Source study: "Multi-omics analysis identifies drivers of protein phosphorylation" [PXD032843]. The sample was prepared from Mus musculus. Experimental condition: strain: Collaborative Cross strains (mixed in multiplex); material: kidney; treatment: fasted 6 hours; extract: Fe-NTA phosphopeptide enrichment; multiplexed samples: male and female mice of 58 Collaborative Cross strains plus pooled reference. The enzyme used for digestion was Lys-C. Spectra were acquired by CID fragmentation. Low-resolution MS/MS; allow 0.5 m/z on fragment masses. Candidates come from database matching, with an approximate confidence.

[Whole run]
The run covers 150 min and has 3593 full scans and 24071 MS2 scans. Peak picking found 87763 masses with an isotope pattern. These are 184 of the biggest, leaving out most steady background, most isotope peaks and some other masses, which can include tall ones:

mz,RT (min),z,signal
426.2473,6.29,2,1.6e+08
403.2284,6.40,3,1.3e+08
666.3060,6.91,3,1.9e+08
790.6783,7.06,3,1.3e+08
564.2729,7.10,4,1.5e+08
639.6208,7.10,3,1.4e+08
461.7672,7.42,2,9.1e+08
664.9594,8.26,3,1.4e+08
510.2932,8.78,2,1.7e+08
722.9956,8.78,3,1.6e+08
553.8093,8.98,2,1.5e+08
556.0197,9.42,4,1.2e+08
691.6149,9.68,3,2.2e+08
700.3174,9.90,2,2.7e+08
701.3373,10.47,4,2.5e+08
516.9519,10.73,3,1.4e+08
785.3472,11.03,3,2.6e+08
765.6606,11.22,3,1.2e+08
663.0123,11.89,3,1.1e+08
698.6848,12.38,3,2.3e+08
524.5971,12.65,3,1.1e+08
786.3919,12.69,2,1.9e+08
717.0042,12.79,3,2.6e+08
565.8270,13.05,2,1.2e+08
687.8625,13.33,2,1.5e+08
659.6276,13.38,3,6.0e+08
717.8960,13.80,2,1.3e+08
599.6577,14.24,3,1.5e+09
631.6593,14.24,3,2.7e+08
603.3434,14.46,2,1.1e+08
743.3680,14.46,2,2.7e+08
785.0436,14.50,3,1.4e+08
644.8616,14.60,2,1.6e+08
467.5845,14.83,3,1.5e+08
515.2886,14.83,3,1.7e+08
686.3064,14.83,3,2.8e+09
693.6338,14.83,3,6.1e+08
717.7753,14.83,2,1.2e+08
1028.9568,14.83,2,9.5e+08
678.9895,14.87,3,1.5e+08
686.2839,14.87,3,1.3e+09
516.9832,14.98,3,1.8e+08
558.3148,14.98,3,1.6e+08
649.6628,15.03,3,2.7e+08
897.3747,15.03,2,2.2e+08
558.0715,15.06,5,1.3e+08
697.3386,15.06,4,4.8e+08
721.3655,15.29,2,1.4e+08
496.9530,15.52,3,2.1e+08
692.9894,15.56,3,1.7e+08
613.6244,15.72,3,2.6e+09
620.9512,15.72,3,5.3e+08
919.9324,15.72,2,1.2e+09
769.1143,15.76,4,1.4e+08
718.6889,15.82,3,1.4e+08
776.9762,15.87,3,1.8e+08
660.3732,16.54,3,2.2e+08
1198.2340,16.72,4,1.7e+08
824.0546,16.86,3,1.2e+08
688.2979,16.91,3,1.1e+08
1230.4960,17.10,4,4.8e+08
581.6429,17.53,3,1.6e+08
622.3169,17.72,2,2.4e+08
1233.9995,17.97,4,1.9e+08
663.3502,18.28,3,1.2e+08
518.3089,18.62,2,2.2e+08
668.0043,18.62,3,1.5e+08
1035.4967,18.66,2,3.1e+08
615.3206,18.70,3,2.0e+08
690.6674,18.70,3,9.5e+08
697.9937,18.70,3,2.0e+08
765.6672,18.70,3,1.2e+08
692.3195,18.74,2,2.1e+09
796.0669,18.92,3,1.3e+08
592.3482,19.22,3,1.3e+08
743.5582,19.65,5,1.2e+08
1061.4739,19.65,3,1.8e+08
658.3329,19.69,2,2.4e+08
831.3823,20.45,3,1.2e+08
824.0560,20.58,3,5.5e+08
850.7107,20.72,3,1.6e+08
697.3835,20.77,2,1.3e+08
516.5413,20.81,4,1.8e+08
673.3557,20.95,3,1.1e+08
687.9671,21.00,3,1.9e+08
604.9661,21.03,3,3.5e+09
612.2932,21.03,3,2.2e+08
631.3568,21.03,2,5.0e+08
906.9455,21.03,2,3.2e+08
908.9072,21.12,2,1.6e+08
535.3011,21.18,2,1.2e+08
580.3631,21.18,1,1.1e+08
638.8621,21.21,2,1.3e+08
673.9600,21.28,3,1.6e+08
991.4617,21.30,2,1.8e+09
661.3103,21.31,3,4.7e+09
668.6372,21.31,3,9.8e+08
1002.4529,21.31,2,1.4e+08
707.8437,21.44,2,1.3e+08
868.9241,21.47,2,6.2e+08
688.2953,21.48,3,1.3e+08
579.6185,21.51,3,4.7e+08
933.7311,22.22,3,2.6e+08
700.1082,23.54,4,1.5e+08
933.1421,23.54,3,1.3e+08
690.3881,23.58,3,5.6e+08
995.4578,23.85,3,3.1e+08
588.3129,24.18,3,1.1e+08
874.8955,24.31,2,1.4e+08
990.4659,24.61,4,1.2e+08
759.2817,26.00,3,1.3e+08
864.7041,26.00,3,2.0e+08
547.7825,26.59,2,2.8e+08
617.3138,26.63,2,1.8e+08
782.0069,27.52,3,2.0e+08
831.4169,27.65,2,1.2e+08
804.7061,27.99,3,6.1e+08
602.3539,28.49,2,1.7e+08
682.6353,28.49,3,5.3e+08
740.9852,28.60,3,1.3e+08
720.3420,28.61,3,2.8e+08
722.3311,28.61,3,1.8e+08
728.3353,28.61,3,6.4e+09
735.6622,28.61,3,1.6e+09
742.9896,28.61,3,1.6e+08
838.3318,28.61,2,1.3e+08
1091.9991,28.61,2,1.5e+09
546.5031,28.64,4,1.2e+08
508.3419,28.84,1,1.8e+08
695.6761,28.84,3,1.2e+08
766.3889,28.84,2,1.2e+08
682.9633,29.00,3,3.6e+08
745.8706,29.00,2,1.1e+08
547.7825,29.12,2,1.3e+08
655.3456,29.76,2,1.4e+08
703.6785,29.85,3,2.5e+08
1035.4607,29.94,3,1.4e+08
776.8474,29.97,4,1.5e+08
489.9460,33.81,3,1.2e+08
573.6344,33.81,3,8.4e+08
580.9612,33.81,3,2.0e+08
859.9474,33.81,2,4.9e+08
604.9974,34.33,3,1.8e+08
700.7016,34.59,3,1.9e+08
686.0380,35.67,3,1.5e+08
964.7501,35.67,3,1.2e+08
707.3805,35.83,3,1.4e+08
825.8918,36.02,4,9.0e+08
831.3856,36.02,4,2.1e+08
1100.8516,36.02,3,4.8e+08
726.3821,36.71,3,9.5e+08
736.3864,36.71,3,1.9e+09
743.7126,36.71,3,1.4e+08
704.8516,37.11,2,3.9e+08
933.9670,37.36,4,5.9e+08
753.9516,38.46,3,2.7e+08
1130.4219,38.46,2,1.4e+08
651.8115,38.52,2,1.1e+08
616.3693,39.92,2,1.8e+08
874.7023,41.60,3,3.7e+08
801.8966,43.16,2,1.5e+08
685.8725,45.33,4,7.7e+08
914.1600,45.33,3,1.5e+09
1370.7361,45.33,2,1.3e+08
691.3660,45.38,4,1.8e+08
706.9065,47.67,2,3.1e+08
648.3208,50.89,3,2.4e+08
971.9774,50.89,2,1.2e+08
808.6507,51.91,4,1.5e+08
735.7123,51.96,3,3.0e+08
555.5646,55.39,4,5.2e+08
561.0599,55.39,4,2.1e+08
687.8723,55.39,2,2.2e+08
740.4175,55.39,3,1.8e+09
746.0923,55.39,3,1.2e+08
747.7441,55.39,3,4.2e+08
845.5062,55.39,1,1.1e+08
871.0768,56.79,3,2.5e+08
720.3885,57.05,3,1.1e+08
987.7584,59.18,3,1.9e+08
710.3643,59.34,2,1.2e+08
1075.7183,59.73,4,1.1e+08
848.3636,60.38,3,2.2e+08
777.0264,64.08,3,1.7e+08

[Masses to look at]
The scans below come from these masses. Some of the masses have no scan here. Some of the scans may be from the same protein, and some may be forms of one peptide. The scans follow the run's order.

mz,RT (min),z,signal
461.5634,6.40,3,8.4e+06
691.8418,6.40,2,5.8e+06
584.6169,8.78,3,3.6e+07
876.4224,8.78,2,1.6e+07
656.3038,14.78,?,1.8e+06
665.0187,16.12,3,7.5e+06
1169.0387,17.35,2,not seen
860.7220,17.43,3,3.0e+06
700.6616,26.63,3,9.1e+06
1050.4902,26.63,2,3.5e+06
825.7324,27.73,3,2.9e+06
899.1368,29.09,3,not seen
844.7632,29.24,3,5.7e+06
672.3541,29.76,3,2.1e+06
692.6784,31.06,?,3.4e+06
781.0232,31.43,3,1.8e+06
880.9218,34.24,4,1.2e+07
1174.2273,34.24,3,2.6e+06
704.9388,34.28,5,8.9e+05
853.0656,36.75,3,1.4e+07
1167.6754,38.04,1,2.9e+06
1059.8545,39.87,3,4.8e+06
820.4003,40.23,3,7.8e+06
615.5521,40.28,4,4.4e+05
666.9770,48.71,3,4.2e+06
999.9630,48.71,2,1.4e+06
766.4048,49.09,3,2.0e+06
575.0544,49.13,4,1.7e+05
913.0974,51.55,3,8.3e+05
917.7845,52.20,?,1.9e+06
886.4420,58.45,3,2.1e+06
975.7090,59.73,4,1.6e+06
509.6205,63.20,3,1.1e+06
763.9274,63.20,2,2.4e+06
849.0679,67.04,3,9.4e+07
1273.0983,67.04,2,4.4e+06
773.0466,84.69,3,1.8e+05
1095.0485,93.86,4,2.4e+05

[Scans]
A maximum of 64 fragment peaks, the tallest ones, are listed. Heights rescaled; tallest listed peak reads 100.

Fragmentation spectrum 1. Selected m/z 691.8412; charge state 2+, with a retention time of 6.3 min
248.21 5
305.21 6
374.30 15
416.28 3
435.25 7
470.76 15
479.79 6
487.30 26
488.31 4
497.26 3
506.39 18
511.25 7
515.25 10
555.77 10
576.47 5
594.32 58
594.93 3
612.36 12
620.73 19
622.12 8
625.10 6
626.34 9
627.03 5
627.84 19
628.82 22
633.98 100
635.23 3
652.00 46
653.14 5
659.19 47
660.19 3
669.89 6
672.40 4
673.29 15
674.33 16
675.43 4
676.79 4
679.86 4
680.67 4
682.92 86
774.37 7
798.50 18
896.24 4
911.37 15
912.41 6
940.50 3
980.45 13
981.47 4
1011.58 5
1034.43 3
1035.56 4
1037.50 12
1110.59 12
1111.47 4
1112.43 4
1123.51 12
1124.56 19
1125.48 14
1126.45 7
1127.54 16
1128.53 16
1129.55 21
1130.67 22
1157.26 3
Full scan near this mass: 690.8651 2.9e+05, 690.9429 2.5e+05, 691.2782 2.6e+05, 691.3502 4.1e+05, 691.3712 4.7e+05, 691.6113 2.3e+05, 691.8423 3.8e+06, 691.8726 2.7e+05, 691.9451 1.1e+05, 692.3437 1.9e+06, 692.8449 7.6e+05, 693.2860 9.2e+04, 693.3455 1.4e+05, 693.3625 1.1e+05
What it could be: {"(+304.21)-S(+79.97)HTGEAAAVR": "99%"}
Source protein: Bcl-2-like protein 13 (Bcl2l13, P59017)
Annotated peaks: 682.92 precursor-18^2+, 487.30 y5, 798.50 b5-98, 506.39 b8-98^2+, 673.29 y7, 470.76 b7-98^2+, 911.37 y9, 612.36 b3-98, 1110.59 b9-98, 774.37 y8, 511.25 b2-98, 435.25 b6-98^2+, 912.41 y9 isotope, 1011.58 b8-98, 488.31 y5 isotope, 1111.47 b9-98 isotope, 896.24 b5, 416.28 y4, 940.50 b7-98

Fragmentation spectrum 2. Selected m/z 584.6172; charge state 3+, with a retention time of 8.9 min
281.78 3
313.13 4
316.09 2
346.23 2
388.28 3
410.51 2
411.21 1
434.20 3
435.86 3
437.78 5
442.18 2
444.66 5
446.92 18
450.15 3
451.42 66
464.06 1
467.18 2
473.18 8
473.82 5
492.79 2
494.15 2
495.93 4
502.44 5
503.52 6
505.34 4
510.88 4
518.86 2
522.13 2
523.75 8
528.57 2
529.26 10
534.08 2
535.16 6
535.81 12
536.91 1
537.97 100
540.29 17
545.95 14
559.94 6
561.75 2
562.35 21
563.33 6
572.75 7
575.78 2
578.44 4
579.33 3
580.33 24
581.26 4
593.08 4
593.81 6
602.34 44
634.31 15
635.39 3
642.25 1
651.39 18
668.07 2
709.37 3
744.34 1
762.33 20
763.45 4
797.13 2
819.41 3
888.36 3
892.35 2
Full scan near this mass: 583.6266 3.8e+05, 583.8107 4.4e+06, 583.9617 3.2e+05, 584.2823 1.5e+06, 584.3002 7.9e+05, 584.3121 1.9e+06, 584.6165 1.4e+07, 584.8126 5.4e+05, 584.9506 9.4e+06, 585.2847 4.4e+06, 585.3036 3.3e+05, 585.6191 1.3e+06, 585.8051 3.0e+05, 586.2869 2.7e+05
What it could be: {"(+304.21)-EAEQGS(+79.97)GEEK(+304.21)": "99%"}
Source protein: ATP-binding cassette sub-family F member 1 (Abcf1, Q6P542)
Annotated peaks: 537.97 b8-98^2+, 451.42 y1, 602.34 b9-98^2+, 580.33 y2, 562.35 y2-18, 762.33 b4, 446.92 y6-98^2+, 634.31 b3, 473.18 b7-98^2+, 559.94 y7^2+, 444.66 b6-98^2+, 763.45 b4 isotope, 510.88 y7-98^2+, 505.34 b2, 495.93 y6^2+, 581.26 y2 isotope, 888.36 b6-98, 434.20 b1, 819.41 b5, 635.39 b3 isotope, 709.37 y3

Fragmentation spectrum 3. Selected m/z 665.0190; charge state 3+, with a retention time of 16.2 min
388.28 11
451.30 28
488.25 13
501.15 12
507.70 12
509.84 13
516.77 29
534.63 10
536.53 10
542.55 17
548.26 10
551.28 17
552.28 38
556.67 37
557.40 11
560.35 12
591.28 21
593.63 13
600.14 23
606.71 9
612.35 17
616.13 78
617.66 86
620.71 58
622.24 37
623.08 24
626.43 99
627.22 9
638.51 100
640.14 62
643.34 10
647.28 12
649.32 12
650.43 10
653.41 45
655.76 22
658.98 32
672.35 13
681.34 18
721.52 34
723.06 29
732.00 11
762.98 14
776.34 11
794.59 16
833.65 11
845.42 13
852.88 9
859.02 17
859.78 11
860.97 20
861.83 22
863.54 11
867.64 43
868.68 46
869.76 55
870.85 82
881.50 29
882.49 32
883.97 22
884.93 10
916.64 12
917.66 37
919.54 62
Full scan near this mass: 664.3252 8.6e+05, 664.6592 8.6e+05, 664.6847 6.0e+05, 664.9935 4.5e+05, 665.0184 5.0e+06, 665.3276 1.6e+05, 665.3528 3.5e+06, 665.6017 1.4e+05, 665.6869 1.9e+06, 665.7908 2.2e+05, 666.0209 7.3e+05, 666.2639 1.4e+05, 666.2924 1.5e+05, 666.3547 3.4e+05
What it could be: {"(+304.21)-RSS(+79.97)PYHSELTK(+304.21)": "75%", "(+304.21)-RS(+79.97)SPYHSELTK(+304.21)": "25%"}
The peaks do not settle the modification site.
Source protein: Protein SREK1IP1 (Srek1ip1, Q4V9W2)
Annotated peaks, assuming the first: 616.13 b8-98^2+, 640.14 y8^2+, 552.28 y2, 556.67 b6^2+, 721.52 b9^2+, 658.98 precursor-18^3+, 881.50 y5, 451.30 y1, 591.28 y7^2+ or b7-18^2+, 551.28 b7-98^2+, 794.59 y4, 488.25 b5^2+, 509.84 y6^2+, 672.35 b9-98^2+, 548.26 b2

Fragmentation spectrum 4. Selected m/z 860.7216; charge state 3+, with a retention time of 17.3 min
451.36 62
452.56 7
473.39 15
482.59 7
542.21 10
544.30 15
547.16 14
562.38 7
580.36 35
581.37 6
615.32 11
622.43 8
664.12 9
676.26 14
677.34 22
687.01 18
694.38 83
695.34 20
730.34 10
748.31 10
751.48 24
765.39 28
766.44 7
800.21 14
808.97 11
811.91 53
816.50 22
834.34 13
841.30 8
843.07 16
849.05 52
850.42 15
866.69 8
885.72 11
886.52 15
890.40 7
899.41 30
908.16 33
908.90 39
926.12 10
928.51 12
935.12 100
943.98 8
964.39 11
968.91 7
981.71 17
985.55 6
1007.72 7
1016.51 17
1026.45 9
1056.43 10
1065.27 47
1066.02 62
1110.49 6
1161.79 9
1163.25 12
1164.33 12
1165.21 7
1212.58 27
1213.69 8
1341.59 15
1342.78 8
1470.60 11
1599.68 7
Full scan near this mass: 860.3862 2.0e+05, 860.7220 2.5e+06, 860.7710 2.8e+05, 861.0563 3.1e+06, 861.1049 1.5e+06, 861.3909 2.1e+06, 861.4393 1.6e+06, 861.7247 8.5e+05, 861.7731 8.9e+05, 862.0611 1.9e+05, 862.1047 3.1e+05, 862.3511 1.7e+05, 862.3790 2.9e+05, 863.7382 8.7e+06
What it could be: {"(+304.21)-PAAADS(+79.97)EGEEEEDTANEK(+304.21)": "99%"}
Source protein: a variant or close relative of ATP-binding cassette sub-family F member 1 (Abcf1, Q6P542)
Annotated peaks: 935.12 b15-18^2+, 694.38 y3, 451.36 y1, 849.05 b13-18^2+, 1065.27 b17^2+, 580.36 y2, 908.16 b14^2+, 899.41 b14-18^2+, 765.39 y4, 1212.58 b9, 751.48 b12-98^2+, 677.34 y3-17, 695.34 y3 isotope, 687.01 b11-98^2+, 1016.51 b17-98^2+, 981.71 y6, 473.39 b2, 1341.59 b10, 544.30 b3, 800.21 b12^2+, 928.51 b7-98, 808.97 b13-98^2+, 1470.60 b11, 615.32 b4, 926.12 y13^2+, 730.34 b5, 1056.43 b17-18^2+, 1026.45 b7, 1342.78 b10 isotope, 622.43 b10-98^2+, 1213.69 b9 isotope, 866.69 y5, 943.98 b15^2+, 562.38 y2-18, 1599.68 b12, 766.44 y4 isotope, 985.55 b8-98, 581.37 y2 isotope, 1110.49 y7

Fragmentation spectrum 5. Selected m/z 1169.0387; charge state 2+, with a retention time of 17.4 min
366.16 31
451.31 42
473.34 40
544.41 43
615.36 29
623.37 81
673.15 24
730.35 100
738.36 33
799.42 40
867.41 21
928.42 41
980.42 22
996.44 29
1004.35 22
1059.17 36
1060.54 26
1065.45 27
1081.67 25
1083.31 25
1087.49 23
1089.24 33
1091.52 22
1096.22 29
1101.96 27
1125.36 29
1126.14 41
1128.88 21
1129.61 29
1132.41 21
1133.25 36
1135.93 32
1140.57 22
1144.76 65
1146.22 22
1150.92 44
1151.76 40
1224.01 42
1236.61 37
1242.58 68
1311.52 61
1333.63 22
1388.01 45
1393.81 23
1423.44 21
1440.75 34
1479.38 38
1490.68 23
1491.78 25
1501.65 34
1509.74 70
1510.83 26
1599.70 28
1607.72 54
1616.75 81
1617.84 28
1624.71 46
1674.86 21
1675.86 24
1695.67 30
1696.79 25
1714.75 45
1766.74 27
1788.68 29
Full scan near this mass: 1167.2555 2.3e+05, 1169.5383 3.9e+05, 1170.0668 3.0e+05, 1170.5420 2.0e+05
What it could be: {"(+304.21)-PAAADS(+79.97)EGEEEEDTAK(+304.21)": "99%"}
Source protein: a variant or close relative of ATP-binding cassette sub-family F member 1 (Abcf1, Q6P542)
Annotated peaks: 730.35 b5, 1616.75 b13-98, 623.37 y3, 1509.74 y11-98, 1311.52 y9, 1607.72 y11, 1624.71 y12-98, 1714.75 b13, 544.41 b3, 451.31 y1, 928.42 b7-98, 473.34 b2, 799.42 b6-98, 1501.65 b12-98, 1440.75 y10, 738.36 y4, 1695.67 y13-98, 996.44 y6, 1788.68 b15-98, 615.36 b4, 1125.36 y7, 1599.70 b12, 1617.84 b13-98 isotope, 1065.45 b8-18, 1766.74 y14-98, 1510.83 y11-98 isotope, 1696.79 y13-98 isotope, 1083.31 b8, 867.41 y5

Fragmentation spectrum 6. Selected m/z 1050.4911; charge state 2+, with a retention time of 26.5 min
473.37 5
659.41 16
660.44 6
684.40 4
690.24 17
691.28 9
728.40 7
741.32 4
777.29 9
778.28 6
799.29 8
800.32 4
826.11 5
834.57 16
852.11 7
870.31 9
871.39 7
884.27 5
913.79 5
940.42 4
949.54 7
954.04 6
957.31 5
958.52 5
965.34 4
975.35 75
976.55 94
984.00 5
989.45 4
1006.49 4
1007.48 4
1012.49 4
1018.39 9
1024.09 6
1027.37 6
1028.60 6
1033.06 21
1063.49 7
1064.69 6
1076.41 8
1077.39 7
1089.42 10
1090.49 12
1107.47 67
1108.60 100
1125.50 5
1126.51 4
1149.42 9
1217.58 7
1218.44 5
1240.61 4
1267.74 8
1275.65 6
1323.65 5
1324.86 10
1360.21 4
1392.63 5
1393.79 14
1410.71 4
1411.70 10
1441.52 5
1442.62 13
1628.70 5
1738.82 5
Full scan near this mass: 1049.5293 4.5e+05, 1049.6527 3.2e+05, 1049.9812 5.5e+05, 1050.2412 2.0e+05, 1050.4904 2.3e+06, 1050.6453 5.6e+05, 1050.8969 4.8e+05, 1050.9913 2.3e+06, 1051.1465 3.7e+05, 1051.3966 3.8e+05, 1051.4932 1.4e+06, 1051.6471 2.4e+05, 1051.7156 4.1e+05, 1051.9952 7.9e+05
What it could be: {"(+304.21)-PASVS(+79.97)PTTPTSPTEGEAS": "90%"}
Source protein: Cytoplasmic dynein 1 light intermediate chain 1 (Dync1li1, Q8R1Q8)
Annotated peaks: 975.35 y10, 1107.47 b8-18, 690.24 y7, 659.41 b4, 1442.62 y15-98, 691.28 y7 isotope, 777.29 y8, 1076.41 y11, 1077.39 y11 isotope, 728.40 b5-98, 660.44 b4 isotope, 1392.63 b11-18, 473.37 b2, 1441.52 y14, 1323.65 b10, 1125.50 b8, 957.31 y10-18, 1007.48 b7-17, 1410.71 b11, 1006.49 b7-18, 1126.51 b8 isotope

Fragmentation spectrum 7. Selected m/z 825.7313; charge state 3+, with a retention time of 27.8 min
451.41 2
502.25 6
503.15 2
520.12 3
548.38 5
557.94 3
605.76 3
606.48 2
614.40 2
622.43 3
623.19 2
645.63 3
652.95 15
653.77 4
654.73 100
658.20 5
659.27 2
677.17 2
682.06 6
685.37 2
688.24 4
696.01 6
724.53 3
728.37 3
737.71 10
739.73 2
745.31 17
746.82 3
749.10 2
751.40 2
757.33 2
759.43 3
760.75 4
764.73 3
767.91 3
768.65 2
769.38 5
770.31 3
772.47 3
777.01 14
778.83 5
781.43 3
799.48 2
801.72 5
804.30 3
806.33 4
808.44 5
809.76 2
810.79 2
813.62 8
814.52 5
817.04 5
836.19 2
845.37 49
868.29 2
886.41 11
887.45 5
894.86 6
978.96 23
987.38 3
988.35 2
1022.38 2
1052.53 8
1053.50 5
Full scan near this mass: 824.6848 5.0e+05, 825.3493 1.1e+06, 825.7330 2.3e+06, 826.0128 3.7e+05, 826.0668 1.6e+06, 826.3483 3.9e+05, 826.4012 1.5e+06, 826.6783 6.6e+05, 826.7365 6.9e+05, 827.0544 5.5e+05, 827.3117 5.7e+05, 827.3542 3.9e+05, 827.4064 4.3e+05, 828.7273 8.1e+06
What it could be: {"(+42.01)-SSDTSPAVVTT(+79.97)PPPPSM(+15.99)PHK(+304.21)": "95%"}
Source protein: Gamma-adducin (Add3, Q9QYB5)
Annotated peaks: 654.73 y9^2+, 845.37 y12^2+ or y13-98^2+, 978.96 y15^2+, 745.31 y10^2+, 652.95 y15^3+, 886.41 b9, 813.62 b16-18^2+, 887.45 b9 isotope, 769.38 b8-18, 688.24 b7, 987.38 b10, 520.12 b5, 988.35 b10 isotope

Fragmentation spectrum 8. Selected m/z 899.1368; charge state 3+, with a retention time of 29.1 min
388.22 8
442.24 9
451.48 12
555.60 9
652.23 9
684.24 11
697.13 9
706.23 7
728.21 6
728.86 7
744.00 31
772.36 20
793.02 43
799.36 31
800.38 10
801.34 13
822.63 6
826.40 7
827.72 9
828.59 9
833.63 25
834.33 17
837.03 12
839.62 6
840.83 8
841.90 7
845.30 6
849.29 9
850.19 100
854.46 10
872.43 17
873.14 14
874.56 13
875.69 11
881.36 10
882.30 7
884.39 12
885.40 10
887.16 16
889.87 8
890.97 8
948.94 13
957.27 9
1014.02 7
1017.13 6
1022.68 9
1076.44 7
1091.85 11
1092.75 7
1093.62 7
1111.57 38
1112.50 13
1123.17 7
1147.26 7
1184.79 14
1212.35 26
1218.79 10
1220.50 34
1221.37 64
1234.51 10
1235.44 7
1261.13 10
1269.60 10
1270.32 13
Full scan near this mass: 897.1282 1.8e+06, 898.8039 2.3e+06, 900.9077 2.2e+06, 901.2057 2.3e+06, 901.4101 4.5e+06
What it could be: {"(+304.21)-HIEDS(+79.97)GEK(+304.21)PNTFSNK(+304.21)": "99%"}
Source protein: Secretogranin-1 (Chgb, P16014)
Annotated peaks: 793.02 b8^2+, 1111.57 y7, 744.00 b8-98^2+, 799.36 y4 or b4, 772.36 y8^2+, 948.94 y11^2+ or b11^2+, 1112.50 y7 isotope, 837.03 y9^2+, 684.24 b3, 652.23 y3, 442.24 b1, 1022.68 b12^2+, 1123.17 b14^2+, 1017.13 b13-98^2+

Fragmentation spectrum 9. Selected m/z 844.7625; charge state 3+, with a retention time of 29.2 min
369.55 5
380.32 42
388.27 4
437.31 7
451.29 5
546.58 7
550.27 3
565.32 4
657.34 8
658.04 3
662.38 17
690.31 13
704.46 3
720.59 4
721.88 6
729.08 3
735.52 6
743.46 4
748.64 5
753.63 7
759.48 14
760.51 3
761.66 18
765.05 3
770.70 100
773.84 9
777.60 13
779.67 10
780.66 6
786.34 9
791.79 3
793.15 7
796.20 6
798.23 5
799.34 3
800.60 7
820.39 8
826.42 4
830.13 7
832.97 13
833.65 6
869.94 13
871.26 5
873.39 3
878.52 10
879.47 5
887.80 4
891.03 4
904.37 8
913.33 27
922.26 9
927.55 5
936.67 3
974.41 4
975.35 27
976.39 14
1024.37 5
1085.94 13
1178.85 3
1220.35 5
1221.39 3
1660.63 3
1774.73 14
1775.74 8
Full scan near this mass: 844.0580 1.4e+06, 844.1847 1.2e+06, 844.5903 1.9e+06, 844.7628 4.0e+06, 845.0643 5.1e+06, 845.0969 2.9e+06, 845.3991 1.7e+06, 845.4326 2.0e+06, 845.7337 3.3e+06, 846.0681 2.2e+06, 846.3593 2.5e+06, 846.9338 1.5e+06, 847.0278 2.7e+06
Against scan 6, this peptide measures about 432.30 Da heavier. Recurring here: scan 6's y7, y8 and y10.
What it could be: {"(+304.21)-K(+304.21)PASVS(+79.97)PTTPTSPTEGEAS": "55%", "(+304.21)-K(+304.21)PASVSPTT(+79.97)PTSPTEGEAS": "25%", "(+304.21)-K(+304.21)PASVSPT(+79.97)TPTSPTEGEAS": "10%"}
The peaks do not settle the modification site.
Source protein: Cytoplasmic dynein 1 light intermediate chain 1 (Dync1li1, Q8R1Q8)
Annotated peaks, assuming the first: 770.70 b9-18^2+, 913.33 b12-18^2+, 975.35 y10, 976.39 y10 isotope, 759.48 y8-18, 1085.94 b15^2+, 869.94 b11-18^2+ or b11-17^2+, 777.60 y8, 690.31 y7, 878.52 y9 or b11^2+, 779.67 b9^2+, 922.26 b12^2+, 546.58 b5^2+, 369.55 b1^2+, 887.80 b3-18, 873.39 b12-98^2+, 760.51 y8-18 isotope, 1178.85 b17^2+, 729.08 b8^2+

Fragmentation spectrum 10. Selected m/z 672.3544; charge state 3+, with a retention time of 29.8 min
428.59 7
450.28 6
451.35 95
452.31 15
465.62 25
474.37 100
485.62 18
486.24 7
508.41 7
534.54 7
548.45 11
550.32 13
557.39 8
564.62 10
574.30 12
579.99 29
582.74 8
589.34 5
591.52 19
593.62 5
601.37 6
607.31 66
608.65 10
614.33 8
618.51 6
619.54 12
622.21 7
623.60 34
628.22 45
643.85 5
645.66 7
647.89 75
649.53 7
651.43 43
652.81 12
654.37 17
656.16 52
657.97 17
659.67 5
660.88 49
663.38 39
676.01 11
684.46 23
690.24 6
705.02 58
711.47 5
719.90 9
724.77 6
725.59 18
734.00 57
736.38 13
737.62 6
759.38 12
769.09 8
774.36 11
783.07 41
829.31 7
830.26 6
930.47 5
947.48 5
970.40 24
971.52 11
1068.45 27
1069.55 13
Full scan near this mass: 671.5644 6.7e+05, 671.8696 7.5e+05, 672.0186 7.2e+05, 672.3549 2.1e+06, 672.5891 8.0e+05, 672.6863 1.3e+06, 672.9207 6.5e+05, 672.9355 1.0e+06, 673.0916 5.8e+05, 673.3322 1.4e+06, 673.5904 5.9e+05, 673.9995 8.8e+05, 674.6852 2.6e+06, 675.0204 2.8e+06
What it could be: {"(+304.21)-LSNAS(+79.97)PNPNEGVK(+304.21)": "95%"}
Source protein: RNA polymerase II elongation factor ELL2 (Ell2, Q3UKU1)
Annotated peaks: 474.37 y6^2+, 451.35 y1, 607.31 y3, 705.02 b10^2+, 656.16 b10-98^2+, 783.07 b12^2+, 663.38 y9^2+, 579.99 y8^2+, 1068.45 b7, 970.40 b7-98, 684.46 b11-98^2+, 591.52 b9-98^2+ or a3, 485.62 b7-98^2+, 654.37 y9-18^2+, 452.31 y1 isotope, 736.38 y4, 1069.55 b7 isotope, 550.32 y2, 759.38 b5-98, 574.30 b8-18^2+, 971.52 b7-98 isotope, 614.33 y9-98^2+, 601.37 b3-18, 947.48 y6, 589.34 y3-18

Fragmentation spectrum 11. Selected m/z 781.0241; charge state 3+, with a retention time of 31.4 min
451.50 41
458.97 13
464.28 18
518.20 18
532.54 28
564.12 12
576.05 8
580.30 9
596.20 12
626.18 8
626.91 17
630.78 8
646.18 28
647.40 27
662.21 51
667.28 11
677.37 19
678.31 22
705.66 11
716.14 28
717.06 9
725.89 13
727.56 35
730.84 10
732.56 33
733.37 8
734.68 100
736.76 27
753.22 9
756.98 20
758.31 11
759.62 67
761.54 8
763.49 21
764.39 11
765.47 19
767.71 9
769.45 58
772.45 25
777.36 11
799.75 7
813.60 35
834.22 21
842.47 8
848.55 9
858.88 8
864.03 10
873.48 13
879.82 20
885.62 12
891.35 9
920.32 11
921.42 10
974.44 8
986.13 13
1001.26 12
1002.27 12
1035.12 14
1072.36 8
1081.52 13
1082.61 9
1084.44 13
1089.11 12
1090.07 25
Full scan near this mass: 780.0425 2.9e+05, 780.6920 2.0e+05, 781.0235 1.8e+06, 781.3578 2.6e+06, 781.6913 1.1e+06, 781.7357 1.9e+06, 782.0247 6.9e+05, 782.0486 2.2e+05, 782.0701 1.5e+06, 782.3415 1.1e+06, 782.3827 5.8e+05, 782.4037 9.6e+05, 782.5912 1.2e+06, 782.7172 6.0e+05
What it could be: {"(+304.21)-SATLSSTESTAS(+79.97)GMQDEVR": "30%", "(+304.21)-SATLSSTES(+79.97)TASGMQDEVR": "30%", "(+304.21)-SATLSSTEST(+79.97)ASGMQDEVR": "20%", "(+304.21)-SATLSS(+79.97)TESTASGMQDEVR": "5%"}
The peaks do not settle the modification site.
Source protein: A-kinase anchor protein 12 (Akap12, Q9WTQ5)
Annotated peaks, assuming the first: 646.18 y5, 834.22 y7, 677.37 b4, 518.20 y4, 1035.12 b18-98^2+, 1081.52 b8, 564.12 b3, 1001.26 y8, 777.36 y6, 848.55 b14^2+, 1082.61 b8 isotope, 630.78 y11^2+, 1072.36 y9, 626.18 b10-18^2+, 799.75 b14-98^2+

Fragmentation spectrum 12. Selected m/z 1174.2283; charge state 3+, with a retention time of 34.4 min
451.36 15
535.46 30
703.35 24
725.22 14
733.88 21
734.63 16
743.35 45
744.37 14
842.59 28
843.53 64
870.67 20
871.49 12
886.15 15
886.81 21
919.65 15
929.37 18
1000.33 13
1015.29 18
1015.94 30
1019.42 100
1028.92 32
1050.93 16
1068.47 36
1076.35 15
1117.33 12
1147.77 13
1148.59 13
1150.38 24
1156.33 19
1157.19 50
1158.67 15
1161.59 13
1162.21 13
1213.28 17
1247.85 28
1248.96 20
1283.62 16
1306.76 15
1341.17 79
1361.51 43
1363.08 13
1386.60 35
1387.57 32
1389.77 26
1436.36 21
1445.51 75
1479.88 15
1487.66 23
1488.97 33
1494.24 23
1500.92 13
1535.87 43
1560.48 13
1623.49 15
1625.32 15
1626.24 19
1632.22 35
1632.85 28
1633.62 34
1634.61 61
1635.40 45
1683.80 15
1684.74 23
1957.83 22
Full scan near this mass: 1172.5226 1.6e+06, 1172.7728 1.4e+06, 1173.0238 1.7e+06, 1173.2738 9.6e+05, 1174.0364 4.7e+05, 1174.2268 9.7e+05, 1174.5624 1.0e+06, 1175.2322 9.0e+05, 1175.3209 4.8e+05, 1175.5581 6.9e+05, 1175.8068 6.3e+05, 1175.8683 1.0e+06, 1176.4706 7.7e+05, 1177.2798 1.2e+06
What it could be: {"(+304.21)-TEPAPAEEQEPAEGTDQARLS(+79.97)ADYEK(+304.21)": "98%"}
Source protein: A-kinase anchor protein 12 (Akap12, Q9WTQ5)
Annotated peaks: 1019.42 y15^2+, 1445.51 y23^2+, 743.35 y3, 1535.87 b25^2+, 1361.51 y21^2+, 1068.47 y16^2+, 1386.60 b10, 1387.57 b10 isotope, 535.46 b2, 842.59 b13^2+, 1247.85 b21-98^2+, 1389.77 b23^2+, 703.35 b4, 733.88 y10-98^2+, 870.67 y13-98^2+ or b14^2+, 1156.33 b19^2+, 929.37 y5, 1213.28 b20^2+, 1283.62 b22-98^2+, 451.36 y1, 1683.80 b13, 919.65 y13^2+, 744.37 y3 isotope, 1000.33 b7, 1147.77 y18-98^2+ or b19-18^2+

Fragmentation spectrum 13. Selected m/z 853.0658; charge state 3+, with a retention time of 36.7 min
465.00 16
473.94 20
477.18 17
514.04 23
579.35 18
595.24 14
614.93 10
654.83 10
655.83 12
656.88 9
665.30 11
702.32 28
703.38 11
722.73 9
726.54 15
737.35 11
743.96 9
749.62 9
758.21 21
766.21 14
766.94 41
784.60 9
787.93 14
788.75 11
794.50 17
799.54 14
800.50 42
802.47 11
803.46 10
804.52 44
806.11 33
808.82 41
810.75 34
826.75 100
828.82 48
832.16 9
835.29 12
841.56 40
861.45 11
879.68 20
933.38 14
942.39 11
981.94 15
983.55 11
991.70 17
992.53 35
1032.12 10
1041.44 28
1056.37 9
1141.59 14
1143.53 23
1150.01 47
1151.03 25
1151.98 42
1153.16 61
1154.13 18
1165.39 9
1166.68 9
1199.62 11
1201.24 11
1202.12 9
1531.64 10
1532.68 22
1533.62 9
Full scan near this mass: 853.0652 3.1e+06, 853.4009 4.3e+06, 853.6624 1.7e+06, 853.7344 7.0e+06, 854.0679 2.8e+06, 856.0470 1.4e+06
What it could be: {"(+304.21)-GDRSPEPGQTWT(+79.97)HEVFSSR": "45%", "(+304.21)-GDRS(+79.97)PEPGQTWTHEVFSSR": "40%", "(+304.21)-GDRSPEPGQT(+79.97)WTHEVFSSR": "5%"}
The peaks do not settle the modification site.
Source protein: AHNAK nucleoprotein (Ahnak, E9Q616)
Annotated peaks, assuming the first: 806.11 y13^2+, 702.32 b4-18, 1041.44 y17^2+, 758.21 y12^2+ or b11^2+, 473.94 b6^2+, 477.18 b2, 981.94 b14^2+, 595.24 y5, 766.21 b17^3+, 799.54 b5-18, 861.45 y7, 665.30 y10^2+ or b10^2+, 737.35 b16^3+, 614.93 y9^2+ or b9^2+

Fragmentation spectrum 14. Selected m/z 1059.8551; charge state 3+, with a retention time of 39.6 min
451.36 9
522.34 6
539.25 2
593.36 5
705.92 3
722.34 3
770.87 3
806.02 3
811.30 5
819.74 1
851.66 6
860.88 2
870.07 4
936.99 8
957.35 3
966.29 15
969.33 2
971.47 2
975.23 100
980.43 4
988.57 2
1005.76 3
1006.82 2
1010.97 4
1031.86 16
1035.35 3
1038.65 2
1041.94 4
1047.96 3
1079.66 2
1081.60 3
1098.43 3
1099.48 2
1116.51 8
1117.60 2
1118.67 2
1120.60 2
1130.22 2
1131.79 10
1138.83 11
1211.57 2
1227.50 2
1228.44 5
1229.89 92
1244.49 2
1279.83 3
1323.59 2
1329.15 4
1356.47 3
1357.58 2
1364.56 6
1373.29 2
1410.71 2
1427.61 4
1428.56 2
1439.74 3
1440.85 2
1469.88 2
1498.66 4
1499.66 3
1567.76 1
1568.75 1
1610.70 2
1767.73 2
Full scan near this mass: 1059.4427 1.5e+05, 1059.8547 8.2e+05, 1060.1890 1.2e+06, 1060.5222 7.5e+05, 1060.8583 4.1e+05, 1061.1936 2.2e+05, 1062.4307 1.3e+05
What it could be: {"(+304.21)-QAQS(+79.97)STEIPLQAESGQGTEEEAAK(+304.21)": "45%", "(+304.21)-QAQSS(+79.97)TEIPLQAESGQGTEEEAAK(+304.21)": "40%", "(+304.21)-QAQSST(+79.97)EIPLQAESGQGTEEEAAK(+304.21)": "10%"}
The peaks do not settle the modification site.
Source protein: A-kinase anchor protein 12 (Akap12, Q9WTQ5)
Annotated peaks, assuming the first: 975.23 y16^2+, 1229.89 b8, 1031.86 y17^2+, 966.29 y16-18^2+, 1138.83 y8, 1131.79 b8-98, 451.36 y1, 1116.51 b7, 522.34 y2, 851.66 y5, 593.36 y3, 980.43 y6, 870.07 y14^2+, 1098.43 b7-18, 722.34 y4, 806.02 y13^2+, 1439.74 b10, 1081.60 y7, 705.92 y11^2+, 1279.83 b22-98^2+, 1410.71 y11, 1323.59 y10, 971.47 b16-98^2+, 1117.60 b7 isotope, 1440.85 b10 isotope, 1099.48 b7-18 isotope, 1469.88 b11-98

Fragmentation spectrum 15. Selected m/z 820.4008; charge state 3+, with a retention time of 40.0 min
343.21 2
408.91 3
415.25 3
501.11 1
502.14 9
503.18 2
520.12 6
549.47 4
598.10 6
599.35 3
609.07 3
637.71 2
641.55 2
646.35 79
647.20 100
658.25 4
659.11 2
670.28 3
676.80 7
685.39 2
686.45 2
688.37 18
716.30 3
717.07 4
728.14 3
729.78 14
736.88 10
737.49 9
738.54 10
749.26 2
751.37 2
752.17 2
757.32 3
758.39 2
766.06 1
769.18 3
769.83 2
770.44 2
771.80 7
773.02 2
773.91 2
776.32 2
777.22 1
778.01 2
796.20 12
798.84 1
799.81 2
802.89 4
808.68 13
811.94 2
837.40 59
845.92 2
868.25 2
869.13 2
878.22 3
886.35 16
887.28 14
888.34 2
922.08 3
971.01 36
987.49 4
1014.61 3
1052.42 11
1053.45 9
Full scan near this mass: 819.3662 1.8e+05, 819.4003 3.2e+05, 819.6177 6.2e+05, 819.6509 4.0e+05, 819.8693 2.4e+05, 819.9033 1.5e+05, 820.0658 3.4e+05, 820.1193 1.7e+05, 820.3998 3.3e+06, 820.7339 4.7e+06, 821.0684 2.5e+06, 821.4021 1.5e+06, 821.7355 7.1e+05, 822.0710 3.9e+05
Compared with scan 7, the neutral mass is about 15.99 Da lighter. The peaks in common include that scan's b5, b7 and b10. Moved by the same mass, divided by the ion's charge: scan 7's y9^2+ to 646.35, y10^2+ to 736.88, y15^2+ to 971.01.
What it could be: {"(+42.01)-SSDTSPAVVTT(+79.97)PPPPSMPHK(+304.21)": "98%"}
Source protein: Gamma-adducin (Add3, Q9QYB5)
Annotated peaks: 646.35 y9^2+, 837.40 y12^2+, 971.01 y15^2+, 688.37 b7, 886.35 b9 or y13^2+, 729.78 b15-98^2+, 738.54 y11-98^2+, 736.88 y10^2+, 502.14 b5-18, 520.12 b5, 987.49 b10, 549.47 y7^2+, 408.91 y4^2+, 670.28 b7-18, 685.39 y3, 503.18 b5-18 isotope

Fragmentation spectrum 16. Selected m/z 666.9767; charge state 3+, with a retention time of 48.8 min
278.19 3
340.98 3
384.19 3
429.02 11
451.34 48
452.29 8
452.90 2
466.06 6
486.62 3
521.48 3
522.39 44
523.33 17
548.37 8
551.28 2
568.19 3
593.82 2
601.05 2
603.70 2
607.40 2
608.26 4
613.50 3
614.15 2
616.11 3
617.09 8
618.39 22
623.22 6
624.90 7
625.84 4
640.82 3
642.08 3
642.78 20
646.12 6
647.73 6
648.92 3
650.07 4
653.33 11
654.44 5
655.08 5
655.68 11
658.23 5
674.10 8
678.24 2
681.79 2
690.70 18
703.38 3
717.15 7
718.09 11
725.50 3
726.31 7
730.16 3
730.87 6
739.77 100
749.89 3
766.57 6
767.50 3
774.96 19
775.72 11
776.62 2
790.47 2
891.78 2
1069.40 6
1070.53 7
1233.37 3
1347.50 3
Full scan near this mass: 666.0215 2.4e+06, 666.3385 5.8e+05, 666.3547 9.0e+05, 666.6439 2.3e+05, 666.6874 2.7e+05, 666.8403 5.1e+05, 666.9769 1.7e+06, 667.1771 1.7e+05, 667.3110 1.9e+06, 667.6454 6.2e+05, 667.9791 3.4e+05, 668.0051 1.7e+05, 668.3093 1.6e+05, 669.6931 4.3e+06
What it could be: {"(+304.21)-YFDS(+79.97)GDYNMAK(+304.21)": "90%", "(+304.21)-Y(+79.97)FDSGDYNMAK(+304.21)": "5%"}
The peaks do not settle the modification site.
Source protein: Alpha-endosulfine (Ensa, P60840) (or a close relative)
Annotated peaks, assuming the first: 739.77 b9^2+, 451.34 y1, 522.39 y2, 774.96 b10^2+, 690.70 b9-98^2+, 429.02 b5-98^2+, 653.33 y3, 674.10 b8^2+, 452.29 y1 isotope, 624.90 b8-98^2+, 1069.40 b6, 654.44 y3 isotope

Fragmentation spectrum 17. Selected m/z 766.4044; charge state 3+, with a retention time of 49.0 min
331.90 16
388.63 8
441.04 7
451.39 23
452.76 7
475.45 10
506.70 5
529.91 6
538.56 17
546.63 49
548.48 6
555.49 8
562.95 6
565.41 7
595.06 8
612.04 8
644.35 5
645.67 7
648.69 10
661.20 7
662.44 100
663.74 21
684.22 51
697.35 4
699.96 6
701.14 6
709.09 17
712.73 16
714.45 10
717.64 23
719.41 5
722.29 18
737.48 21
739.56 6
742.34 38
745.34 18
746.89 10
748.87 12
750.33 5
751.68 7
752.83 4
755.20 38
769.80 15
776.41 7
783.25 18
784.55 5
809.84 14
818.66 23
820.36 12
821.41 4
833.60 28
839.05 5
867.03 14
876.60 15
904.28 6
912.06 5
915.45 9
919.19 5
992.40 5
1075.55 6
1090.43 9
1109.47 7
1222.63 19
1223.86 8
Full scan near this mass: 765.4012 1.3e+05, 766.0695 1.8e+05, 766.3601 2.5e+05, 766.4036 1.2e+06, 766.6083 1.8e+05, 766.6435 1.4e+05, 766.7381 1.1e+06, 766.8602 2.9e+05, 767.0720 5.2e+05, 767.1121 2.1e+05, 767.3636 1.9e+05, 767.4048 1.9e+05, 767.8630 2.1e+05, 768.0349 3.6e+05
What it could be: {"(+304.21)-GIAPAS(+79.97)PMLGNAGNPNK(+304.21)": "99%"}
Source protein: MAP/microtubule affinity-regulating kinase 3 (Mark3, Q03141)
Annotated peaks: 662.44 y3, 684.22 b12-98^2+, 546.63 b3 or b8-18^2+, 833.60 y5, 818.66 b14^2+, 451.39 y1, 1222.63 b9, 538.56 y8^2+, 709.09 y11^2+, 331.90 y3^2+, 712.73 b13-98^2+, 769.80 b14-98^2+, 876.60 y14^2+, 867.03 b15^2+, 475.45 b2, 714.45 b5, 648.69 b11-98^2+, 595.06 y9^2+, 612.04 b9^2+, 555.49 b8^2+, 1109.47 b8, 565.41 y2, 776.41 y4, 562.95 b9-98^2+, 548.48 y2-17, 1075.55 y8, 912.06 y15^2+

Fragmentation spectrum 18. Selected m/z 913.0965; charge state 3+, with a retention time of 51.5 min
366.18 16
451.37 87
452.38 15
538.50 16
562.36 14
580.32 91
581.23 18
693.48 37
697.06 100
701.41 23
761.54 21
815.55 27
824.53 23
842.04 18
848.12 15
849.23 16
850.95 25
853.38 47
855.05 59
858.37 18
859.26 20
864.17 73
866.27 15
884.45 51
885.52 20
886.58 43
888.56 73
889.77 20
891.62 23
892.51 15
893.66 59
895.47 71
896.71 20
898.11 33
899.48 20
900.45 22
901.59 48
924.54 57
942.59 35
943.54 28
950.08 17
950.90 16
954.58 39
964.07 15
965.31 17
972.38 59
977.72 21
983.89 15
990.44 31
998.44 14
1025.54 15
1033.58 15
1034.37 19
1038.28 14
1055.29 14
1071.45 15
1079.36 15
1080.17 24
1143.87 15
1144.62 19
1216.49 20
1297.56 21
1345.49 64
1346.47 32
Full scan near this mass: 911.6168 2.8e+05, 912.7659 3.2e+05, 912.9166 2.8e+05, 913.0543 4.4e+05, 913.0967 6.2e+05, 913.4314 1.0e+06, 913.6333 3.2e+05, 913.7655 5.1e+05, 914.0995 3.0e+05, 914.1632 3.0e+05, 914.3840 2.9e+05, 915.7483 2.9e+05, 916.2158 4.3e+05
What it could be: {"(+304.21)-GESS(+79.97)ASSPEEPEEIAC(+57.02)LEK(+304.21)": "40%", "(+304.21)-GES(+79.97)SASSPEEPEEIAC(+57.02)LEK(+304.21)": "40%", "(+304.21)-GESSASS(+79.97)PEEPEEIAC(+57.02)LEK(+304.21)": "10%", "(+304.21)-GESSAS(+79.97)SPEEPEEIAC(+57.02)LEK(+304.21)": "10%"}
The peaks do not settle the modification site.
Source protein: A-kinase anchor protein 12 (Akap12, Q9WTQ5)
Annotated peaks, assuming the first: 697.06 y9^2+, 580.32 y2, 451.37 y1, 1345.49 b10, 972.38 b7-18, 924.54 y5, 853.38 y4, 693.48 y3, 1346.47 b10 isotope, 990.44 b7, 850.95 b13^2+, 761.54 y10^2+, 1216.49 b9, 842.04 b13-18^2+, 581.23 y2 isotope, 858.37 b14-98^2+, 1143.87 b18^2+, 452.38 y1 isotope, 1079.36 b17^2+, 562.36 y2-18

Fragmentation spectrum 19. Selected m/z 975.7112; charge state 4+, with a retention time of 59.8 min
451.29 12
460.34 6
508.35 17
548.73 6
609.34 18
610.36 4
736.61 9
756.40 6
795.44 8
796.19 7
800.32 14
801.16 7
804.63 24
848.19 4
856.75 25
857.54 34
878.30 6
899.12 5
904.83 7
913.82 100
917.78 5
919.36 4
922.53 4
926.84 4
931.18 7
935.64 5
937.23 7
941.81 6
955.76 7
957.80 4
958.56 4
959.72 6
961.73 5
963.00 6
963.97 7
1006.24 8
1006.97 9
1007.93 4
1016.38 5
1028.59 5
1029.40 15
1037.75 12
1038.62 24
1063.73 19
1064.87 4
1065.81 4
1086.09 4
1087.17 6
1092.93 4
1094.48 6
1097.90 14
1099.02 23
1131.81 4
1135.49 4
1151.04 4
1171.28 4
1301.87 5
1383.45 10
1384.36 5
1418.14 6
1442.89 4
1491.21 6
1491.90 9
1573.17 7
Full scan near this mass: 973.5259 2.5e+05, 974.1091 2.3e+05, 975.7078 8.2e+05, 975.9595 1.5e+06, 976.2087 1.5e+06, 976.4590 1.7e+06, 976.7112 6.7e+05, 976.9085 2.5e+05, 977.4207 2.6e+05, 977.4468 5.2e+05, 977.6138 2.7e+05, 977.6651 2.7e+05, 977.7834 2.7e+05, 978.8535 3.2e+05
What it could be: {"(+304.21)-DIDHETVVEEQIIGENS(+79.97)PPDYSEYM(+15.99)TGK(+304.21)": "80%", "(+304.21)-DIDHETVVEEQIIGENSPPDY(+79.97)SEYM(+15.99)TGK(+304.21)": "15%"}
The peaks do not settle the modification site.
Source protein: Transcriptional repressor protein YY1 (Yy1, Q00899)
Annotated peaks, assuming the first: 913.82 b13^2+, 856.75 b12^2+, 804.63 y11^2+, 1063.73 b16^2+, 609.34 y3, 508.35 y2, 1029.40 y15-17^2+ or y15-18^2+, 800.32 b11^2+, 1097.90 b17-98^2+, 451.29 y1, 1037.75 y15^2+, 1383.45 b21^2+, 1006.97 b15^2+, 736.61 b10^2+, 1491.21 b23^2+, 756.40 y4, 1094.48 y16^2+, 460.34 y5^2+, 1151.04 y17^2+, 1135.49 y7, 610.36 y3 isotope, 919.36 y5

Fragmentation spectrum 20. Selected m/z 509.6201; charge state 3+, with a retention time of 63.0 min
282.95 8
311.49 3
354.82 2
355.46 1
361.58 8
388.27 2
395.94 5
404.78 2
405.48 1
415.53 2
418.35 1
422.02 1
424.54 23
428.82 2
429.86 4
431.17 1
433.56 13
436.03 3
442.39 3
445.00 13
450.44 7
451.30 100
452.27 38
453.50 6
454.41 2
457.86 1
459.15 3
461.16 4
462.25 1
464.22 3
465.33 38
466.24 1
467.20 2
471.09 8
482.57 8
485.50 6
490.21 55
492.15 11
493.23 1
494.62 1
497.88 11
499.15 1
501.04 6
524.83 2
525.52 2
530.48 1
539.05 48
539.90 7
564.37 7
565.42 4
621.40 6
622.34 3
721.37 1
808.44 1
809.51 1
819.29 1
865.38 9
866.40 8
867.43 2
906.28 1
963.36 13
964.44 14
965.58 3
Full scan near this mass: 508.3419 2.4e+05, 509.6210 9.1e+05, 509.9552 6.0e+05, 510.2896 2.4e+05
What it could be: {"(+304.21)-LFS(+79.97)SSGLK(+304.21)": "85%", "(+304.21)-LFSS(+79.97)SGLK(+304.21)": "15%"}
The peaks do not settle the modification site.
Source protein: A-kinase anchor protein 12 (Akap12, Q9WTQ5)
Annotated peaks, assuming the first: 451.30 y1, 490.21 b7-98^2+, 539.05 b7^2+, 452.27 y1 isotope, 963.36 b6, 433.56 b6-98^2+, 445.00 b5-18^2+, 865.38 b6-98, 282.95 y2^2+, 564.37 y2, 621.40 y3, 622.34 y3 isotope, 404.78 b5-98^2+, 721.37 b4-98, 808.44 b5-98

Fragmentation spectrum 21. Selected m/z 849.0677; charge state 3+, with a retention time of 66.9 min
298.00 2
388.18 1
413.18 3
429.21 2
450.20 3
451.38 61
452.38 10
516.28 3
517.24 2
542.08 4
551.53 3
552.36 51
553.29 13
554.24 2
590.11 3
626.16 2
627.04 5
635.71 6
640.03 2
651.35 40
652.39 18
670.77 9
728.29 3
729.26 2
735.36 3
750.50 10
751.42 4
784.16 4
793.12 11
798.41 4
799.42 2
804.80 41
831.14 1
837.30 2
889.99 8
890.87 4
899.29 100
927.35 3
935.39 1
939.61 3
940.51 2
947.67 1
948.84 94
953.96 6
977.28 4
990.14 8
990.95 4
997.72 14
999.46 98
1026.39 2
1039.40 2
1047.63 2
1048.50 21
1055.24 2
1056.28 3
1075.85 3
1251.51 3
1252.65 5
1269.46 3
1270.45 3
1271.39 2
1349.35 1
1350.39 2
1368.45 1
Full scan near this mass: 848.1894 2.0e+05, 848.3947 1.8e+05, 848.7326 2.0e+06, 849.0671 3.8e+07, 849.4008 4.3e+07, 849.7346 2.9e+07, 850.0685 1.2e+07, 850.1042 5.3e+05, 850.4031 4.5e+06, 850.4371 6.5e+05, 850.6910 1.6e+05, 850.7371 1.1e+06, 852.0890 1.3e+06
What it could be: {"(+42.01)-S(+79.97)GEDEQQEQTIAEDLVVTK(+304.21)": "99%"}
Source protein: Proliferation-associated protein 2G4 (Pa2g4, P50580)
Annotated peaks: 899.29 b16-98^2+, 948.84 b17-98^2+, 451.38 y1, 552.36 y2, 651.35 y3, 652.39 y3 isotope, 997.72 b17^2+, 553.29 y2 isotope, 793.12 b14-98^2+, 452.38 y1 isotope, 750.50 y4, 670.77 b12-98^2+, 889.99 y13^2+ or b15-17^2+, 798.41 b7-98, 542.08 b5-98, 751.42 y4 isotope, 735.36 b13-98^2+, 1269.46 b11-98, 1075.85 y16^2+, 927.35 b8-98, 590.11 y8^2+, 413.18 b4-98, 1055.24 b9-98, 799.42 b7-98 isotope

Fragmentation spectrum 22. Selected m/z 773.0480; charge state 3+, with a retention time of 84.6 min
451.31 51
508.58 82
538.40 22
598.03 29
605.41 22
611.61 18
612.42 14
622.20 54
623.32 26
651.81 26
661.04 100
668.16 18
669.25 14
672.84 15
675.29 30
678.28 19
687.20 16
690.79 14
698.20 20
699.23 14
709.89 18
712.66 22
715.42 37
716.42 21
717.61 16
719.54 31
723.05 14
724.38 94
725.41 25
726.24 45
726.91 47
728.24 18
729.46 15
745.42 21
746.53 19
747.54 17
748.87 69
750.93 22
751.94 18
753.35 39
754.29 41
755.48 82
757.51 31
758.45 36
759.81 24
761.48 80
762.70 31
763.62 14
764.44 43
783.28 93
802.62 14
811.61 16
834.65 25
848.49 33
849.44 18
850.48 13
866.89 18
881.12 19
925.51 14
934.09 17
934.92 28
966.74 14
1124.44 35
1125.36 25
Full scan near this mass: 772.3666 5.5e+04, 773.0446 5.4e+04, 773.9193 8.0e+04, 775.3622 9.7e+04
What it could be: {"(+304.21)-SFTS(+79.97)MDAPVMIMNGK(+304.21)": "65%", "(+304.21)-SFT(+79.97)SMDAPVMIMNGK(+304.21)": "20%", "(+304.21)-S(+79.97)FTSMDAPVMIMNGK(+304.21)": "10%"}
The peaks do not settle the modification site.
Source protein: Gamma-adducin (Add3, Q9QYB5)
Annotated peaks, assuming the first: 661.04 b9^2+, 783.28 b11^2+, 451.31 y1, 726.24 b10^2+, 753.35 y4, 1124.44 b7, 848.49 b12^2+ or y5-18, 651.81 b9-18^2+, 1125.36 b7 isotope, 934.09 b14^2+

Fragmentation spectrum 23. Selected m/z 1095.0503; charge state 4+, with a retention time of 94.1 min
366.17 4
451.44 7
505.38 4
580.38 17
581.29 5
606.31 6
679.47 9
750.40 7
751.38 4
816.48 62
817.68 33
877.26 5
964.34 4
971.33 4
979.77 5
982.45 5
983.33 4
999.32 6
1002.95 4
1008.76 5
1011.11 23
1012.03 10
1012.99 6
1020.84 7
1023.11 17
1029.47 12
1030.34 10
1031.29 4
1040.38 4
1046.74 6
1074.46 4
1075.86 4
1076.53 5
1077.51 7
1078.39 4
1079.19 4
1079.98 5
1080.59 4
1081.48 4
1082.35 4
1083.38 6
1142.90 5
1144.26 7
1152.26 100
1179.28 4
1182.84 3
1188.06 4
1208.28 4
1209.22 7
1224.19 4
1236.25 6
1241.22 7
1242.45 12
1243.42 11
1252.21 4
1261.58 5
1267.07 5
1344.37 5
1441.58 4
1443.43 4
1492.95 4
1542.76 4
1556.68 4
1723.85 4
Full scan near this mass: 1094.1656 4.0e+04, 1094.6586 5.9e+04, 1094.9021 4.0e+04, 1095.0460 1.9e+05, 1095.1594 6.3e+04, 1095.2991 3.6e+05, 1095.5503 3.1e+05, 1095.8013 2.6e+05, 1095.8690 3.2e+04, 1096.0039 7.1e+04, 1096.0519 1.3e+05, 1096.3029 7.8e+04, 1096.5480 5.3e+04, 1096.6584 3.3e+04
What it could be: {"(+304.21)-EATPLPPPENSSS(+79.97)PSSLPALGPLWTTNEEGGEAVEK(+304.21)": "45%", "(+304.21)-EATPLPPPENSSSPSS(+79.97)LPALGPLWTTNEEGGEAVEK(+304.21)": "15%", "(+304.21)-EATPLPPPENSS(+79.97)SPSSLPALGPLWTTNEEGGEAVEK(+304.21)": "10%", "(+304.21)-EATPLPPPENS(+79.97)SSPSSLPALGPLWTTNEEGGEAVEK(+304.21)": "10%", "anything else": "20%"}
The peaks do not settle the modification site.
Source protein: GRB10-interacting GYF protein 1 (Gigyf1, Q99MR1), if the peptide is right
Annotated peaks, assuming the first: 816.48 b5, 817.68 b5 isotope, 1011.11 y16^2+, 580.38 y2, 1029.47 b17-18^2+, 679.47 y3, 451.44 y1, 750.40 y4, 606.31 b3, 581.29 y2 isotope, 1208.28 y20^2+, 1179.28 b20^2+, 505.38 b2, 1723.85 y30-18^2+, 751.38 y4 isotope

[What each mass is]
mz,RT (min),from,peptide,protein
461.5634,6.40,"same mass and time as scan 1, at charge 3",(+304.21)-S(+79.97)HTGEAAAVR,Bcl2l13
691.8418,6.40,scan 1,(+304.21)-S(+79.97)HTGEAAAVR,Bcl2l13
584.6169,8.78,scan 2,(+304.21)-EAEQGS(+79.97)GEEK(+304.21),Abcf1
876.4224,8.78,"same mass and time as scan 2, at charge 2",(+304.21)-EAEQGS(+79.97)GEEK(+304.21),Abcf1
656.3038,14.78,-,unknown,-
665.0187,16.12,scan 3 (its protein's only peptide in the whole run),(+304.21)-RSS(+79.97)PYHSELTK(+304.21) (site uncertain),Srek1ip1 (rests on one peptide)
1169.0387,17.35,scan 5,(+304.21)-PAAADS(+79.97)EGEEEEDTAK(+304.21),a variant or close relative of Abcf1
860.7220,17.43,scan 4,(+304.21)-PAAADS(+79.97)EGEEEEDTANEK(+304.21),a variant or close relative of Abcf1
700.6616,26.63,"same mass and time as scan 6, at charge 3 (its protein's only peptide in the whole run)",(+304.21)-PASVS(+79.97)PTTPTSPTEGEAS,Dync1li1 (rests on one peptide)
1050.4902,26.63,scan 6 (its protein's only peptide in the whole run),(+304.21)-PASVS(+79.97)PTTPTSPTEGEAS,Dync1li1 (rests on one peptide)
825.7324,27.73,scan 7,(+42.01)-SSDTSPAVVTT(+79.97)PPPPSM(+15.99)PHK(+304.21),Add3
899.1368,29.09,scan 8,(+304.21)-HIEDS(+79.97)GEK(+304.21)PNTFSNK(+304.21),Chgb
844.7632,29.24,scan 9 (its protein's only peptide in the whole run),(+304.21)-K(+304.21)PASVS(+79.97)PTTPTSPTEGEAS (site uncertain),Dync1li1 (rests on one peptide)
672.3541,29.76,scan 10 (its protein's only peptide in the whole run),(+304.21)-LSNAS(+79.97)PNPNEGVK(+304.21),Ell2 (rests on one peptide)
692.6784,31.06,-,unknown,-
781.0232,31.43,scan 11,(+304.21)-SATLSSTESTAS(+79.97)GMQDEVR (site uncertain),Akap12
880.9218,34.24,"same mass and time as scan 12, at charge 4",(+304.21)-TEPAPAEEQEPAEGTDQARLS(+79.97)ADYEK(+304.21),Akap12
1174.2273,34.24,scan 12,(+304.21)-TEPAPAEEQEPAEGTDQARLS(+79.97)ADYEK(+304.21),Akap12
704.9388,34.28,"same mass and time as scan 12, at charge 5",(+304.21)-TEPAPAEEQEPAEGTDQARLS(+79.97)ADYEK(+304.21),Akap12
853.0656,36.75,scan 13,(+304.21)-GDRSPEPGQTWT(+79.97)HEVFSSR (site uncertain),Ahnak
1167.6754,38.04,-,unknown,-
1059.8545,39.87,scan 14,(+304.21)-QAQS(+79.97)STEIPLQAESGQGTEEEAAK(+304.21) (site uncertain),Akap12
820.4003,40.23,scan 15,(+42.01)-SSDTSPAVVTT(+79.97)PPPPSMPHK(+304.21),Add3
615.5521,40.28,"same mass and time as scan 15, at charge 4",(+42.01)-SSDTSPAVVTT(+79.97)PPPPSMPHK(+304.21),Add3
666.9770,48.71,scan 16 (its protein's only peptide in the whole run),(+304.21)-YFDS(+79.97)GDYNMAK(+304.21) (site uncertain),Ensa (or a close relative) (rests on one peptide)
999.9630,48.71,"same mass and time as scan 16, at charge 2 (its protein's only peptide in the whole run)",(+304.21)-YFDS(+79.97)GDYNMAK(+304.21) (site uncertain),Ensa (or a close relative) (rests on one peptide)
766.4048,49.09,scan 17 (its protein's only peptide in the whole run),(+304.21)-GIAPAS(+79.97)PMLGNAGNPNK(+304.21),Mark3 (rests on one peptide)
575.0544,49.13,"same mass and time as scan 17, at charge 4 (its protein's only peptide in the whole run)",(+304.21)-GIAPAS(+79.97)PMLGNAGNPNK(+304.21),Mark3 (rests on one peptide)
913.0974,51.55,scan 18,(+304.21)-GESS(+79.97)ASSPEEPEEIAC(+57.02)LEK(+304.21) (site uncertain),Akap12
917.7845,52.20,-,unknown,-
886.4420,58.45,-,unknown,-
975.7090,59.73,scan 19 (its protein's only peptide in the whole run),(+304.21)-DIDHETVVEEQIIGENS(+79.97)PPDYSEYM(+15.99)TGK(+304.21) (site uncertain),Yy1 (rests on one peptide)
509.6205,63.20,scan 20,(+304.21)-LFS(+79.97)SSGLK(+304.21) (site uncertain),Akap12
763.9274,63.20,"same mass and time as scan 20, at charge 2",(+304.21)-LFS(+79.97)SSGLK(+304.21) (site uncertain),Akap12
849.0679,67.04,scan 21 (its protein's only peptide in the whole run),(+42.01)-S(+79.97)GEDEQQEQTIAEDLVVTK(+304.21),Pa2g4 (rests on one peptide)
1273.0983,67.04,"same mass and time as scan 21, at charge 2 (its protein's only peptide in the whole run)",(+42.01)-S(+79.97)GEDEQQEQTIAEDLVVTK(+304.21),Pa2g4 (rests on one peptide)
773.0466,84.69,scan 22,(+304.21)-SFTS(+79.97)MDAPVMIMNGK(+304.21) (site uncertain),Add3
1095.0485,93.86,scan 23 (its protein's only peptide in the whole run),(+304.21)-EATPLPPPENSSS(+79.97)PSSLPALGPLWTTNEEGGEAVEK(+304.21) (only a guess),"Gigyf1, if the peptide is right (rests on one peptide)"

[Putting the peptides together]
- Scans 2, 4 and 5: 3 peptides of ATP-binding cassette sub-family F member 1 (Abcf1, Q6P542) or of its close relatives.
- Scans 6 and 9: 2 peptides of Cytoplasmic dynein 1 light intermediate chain 1 (Dync1li1, Q8R1Q8). These scans cover residues 505-523 of its 523 residues.
- Scans 7, 15 and 22: 2 peptides of Gamma-adducin (Add3, Q9QYB5). These scans cover residues 2-21 and 618-632 of its 706 residues.
- Scans 11, 12, 14, 18 and 20: 5 peptides of A-kinase anchor protein 12 (Akap12, Q9WTQ5). These scans cover residues 231-254, 330-355, 503-510, 549-567 and 626-644 of its 1684 residues.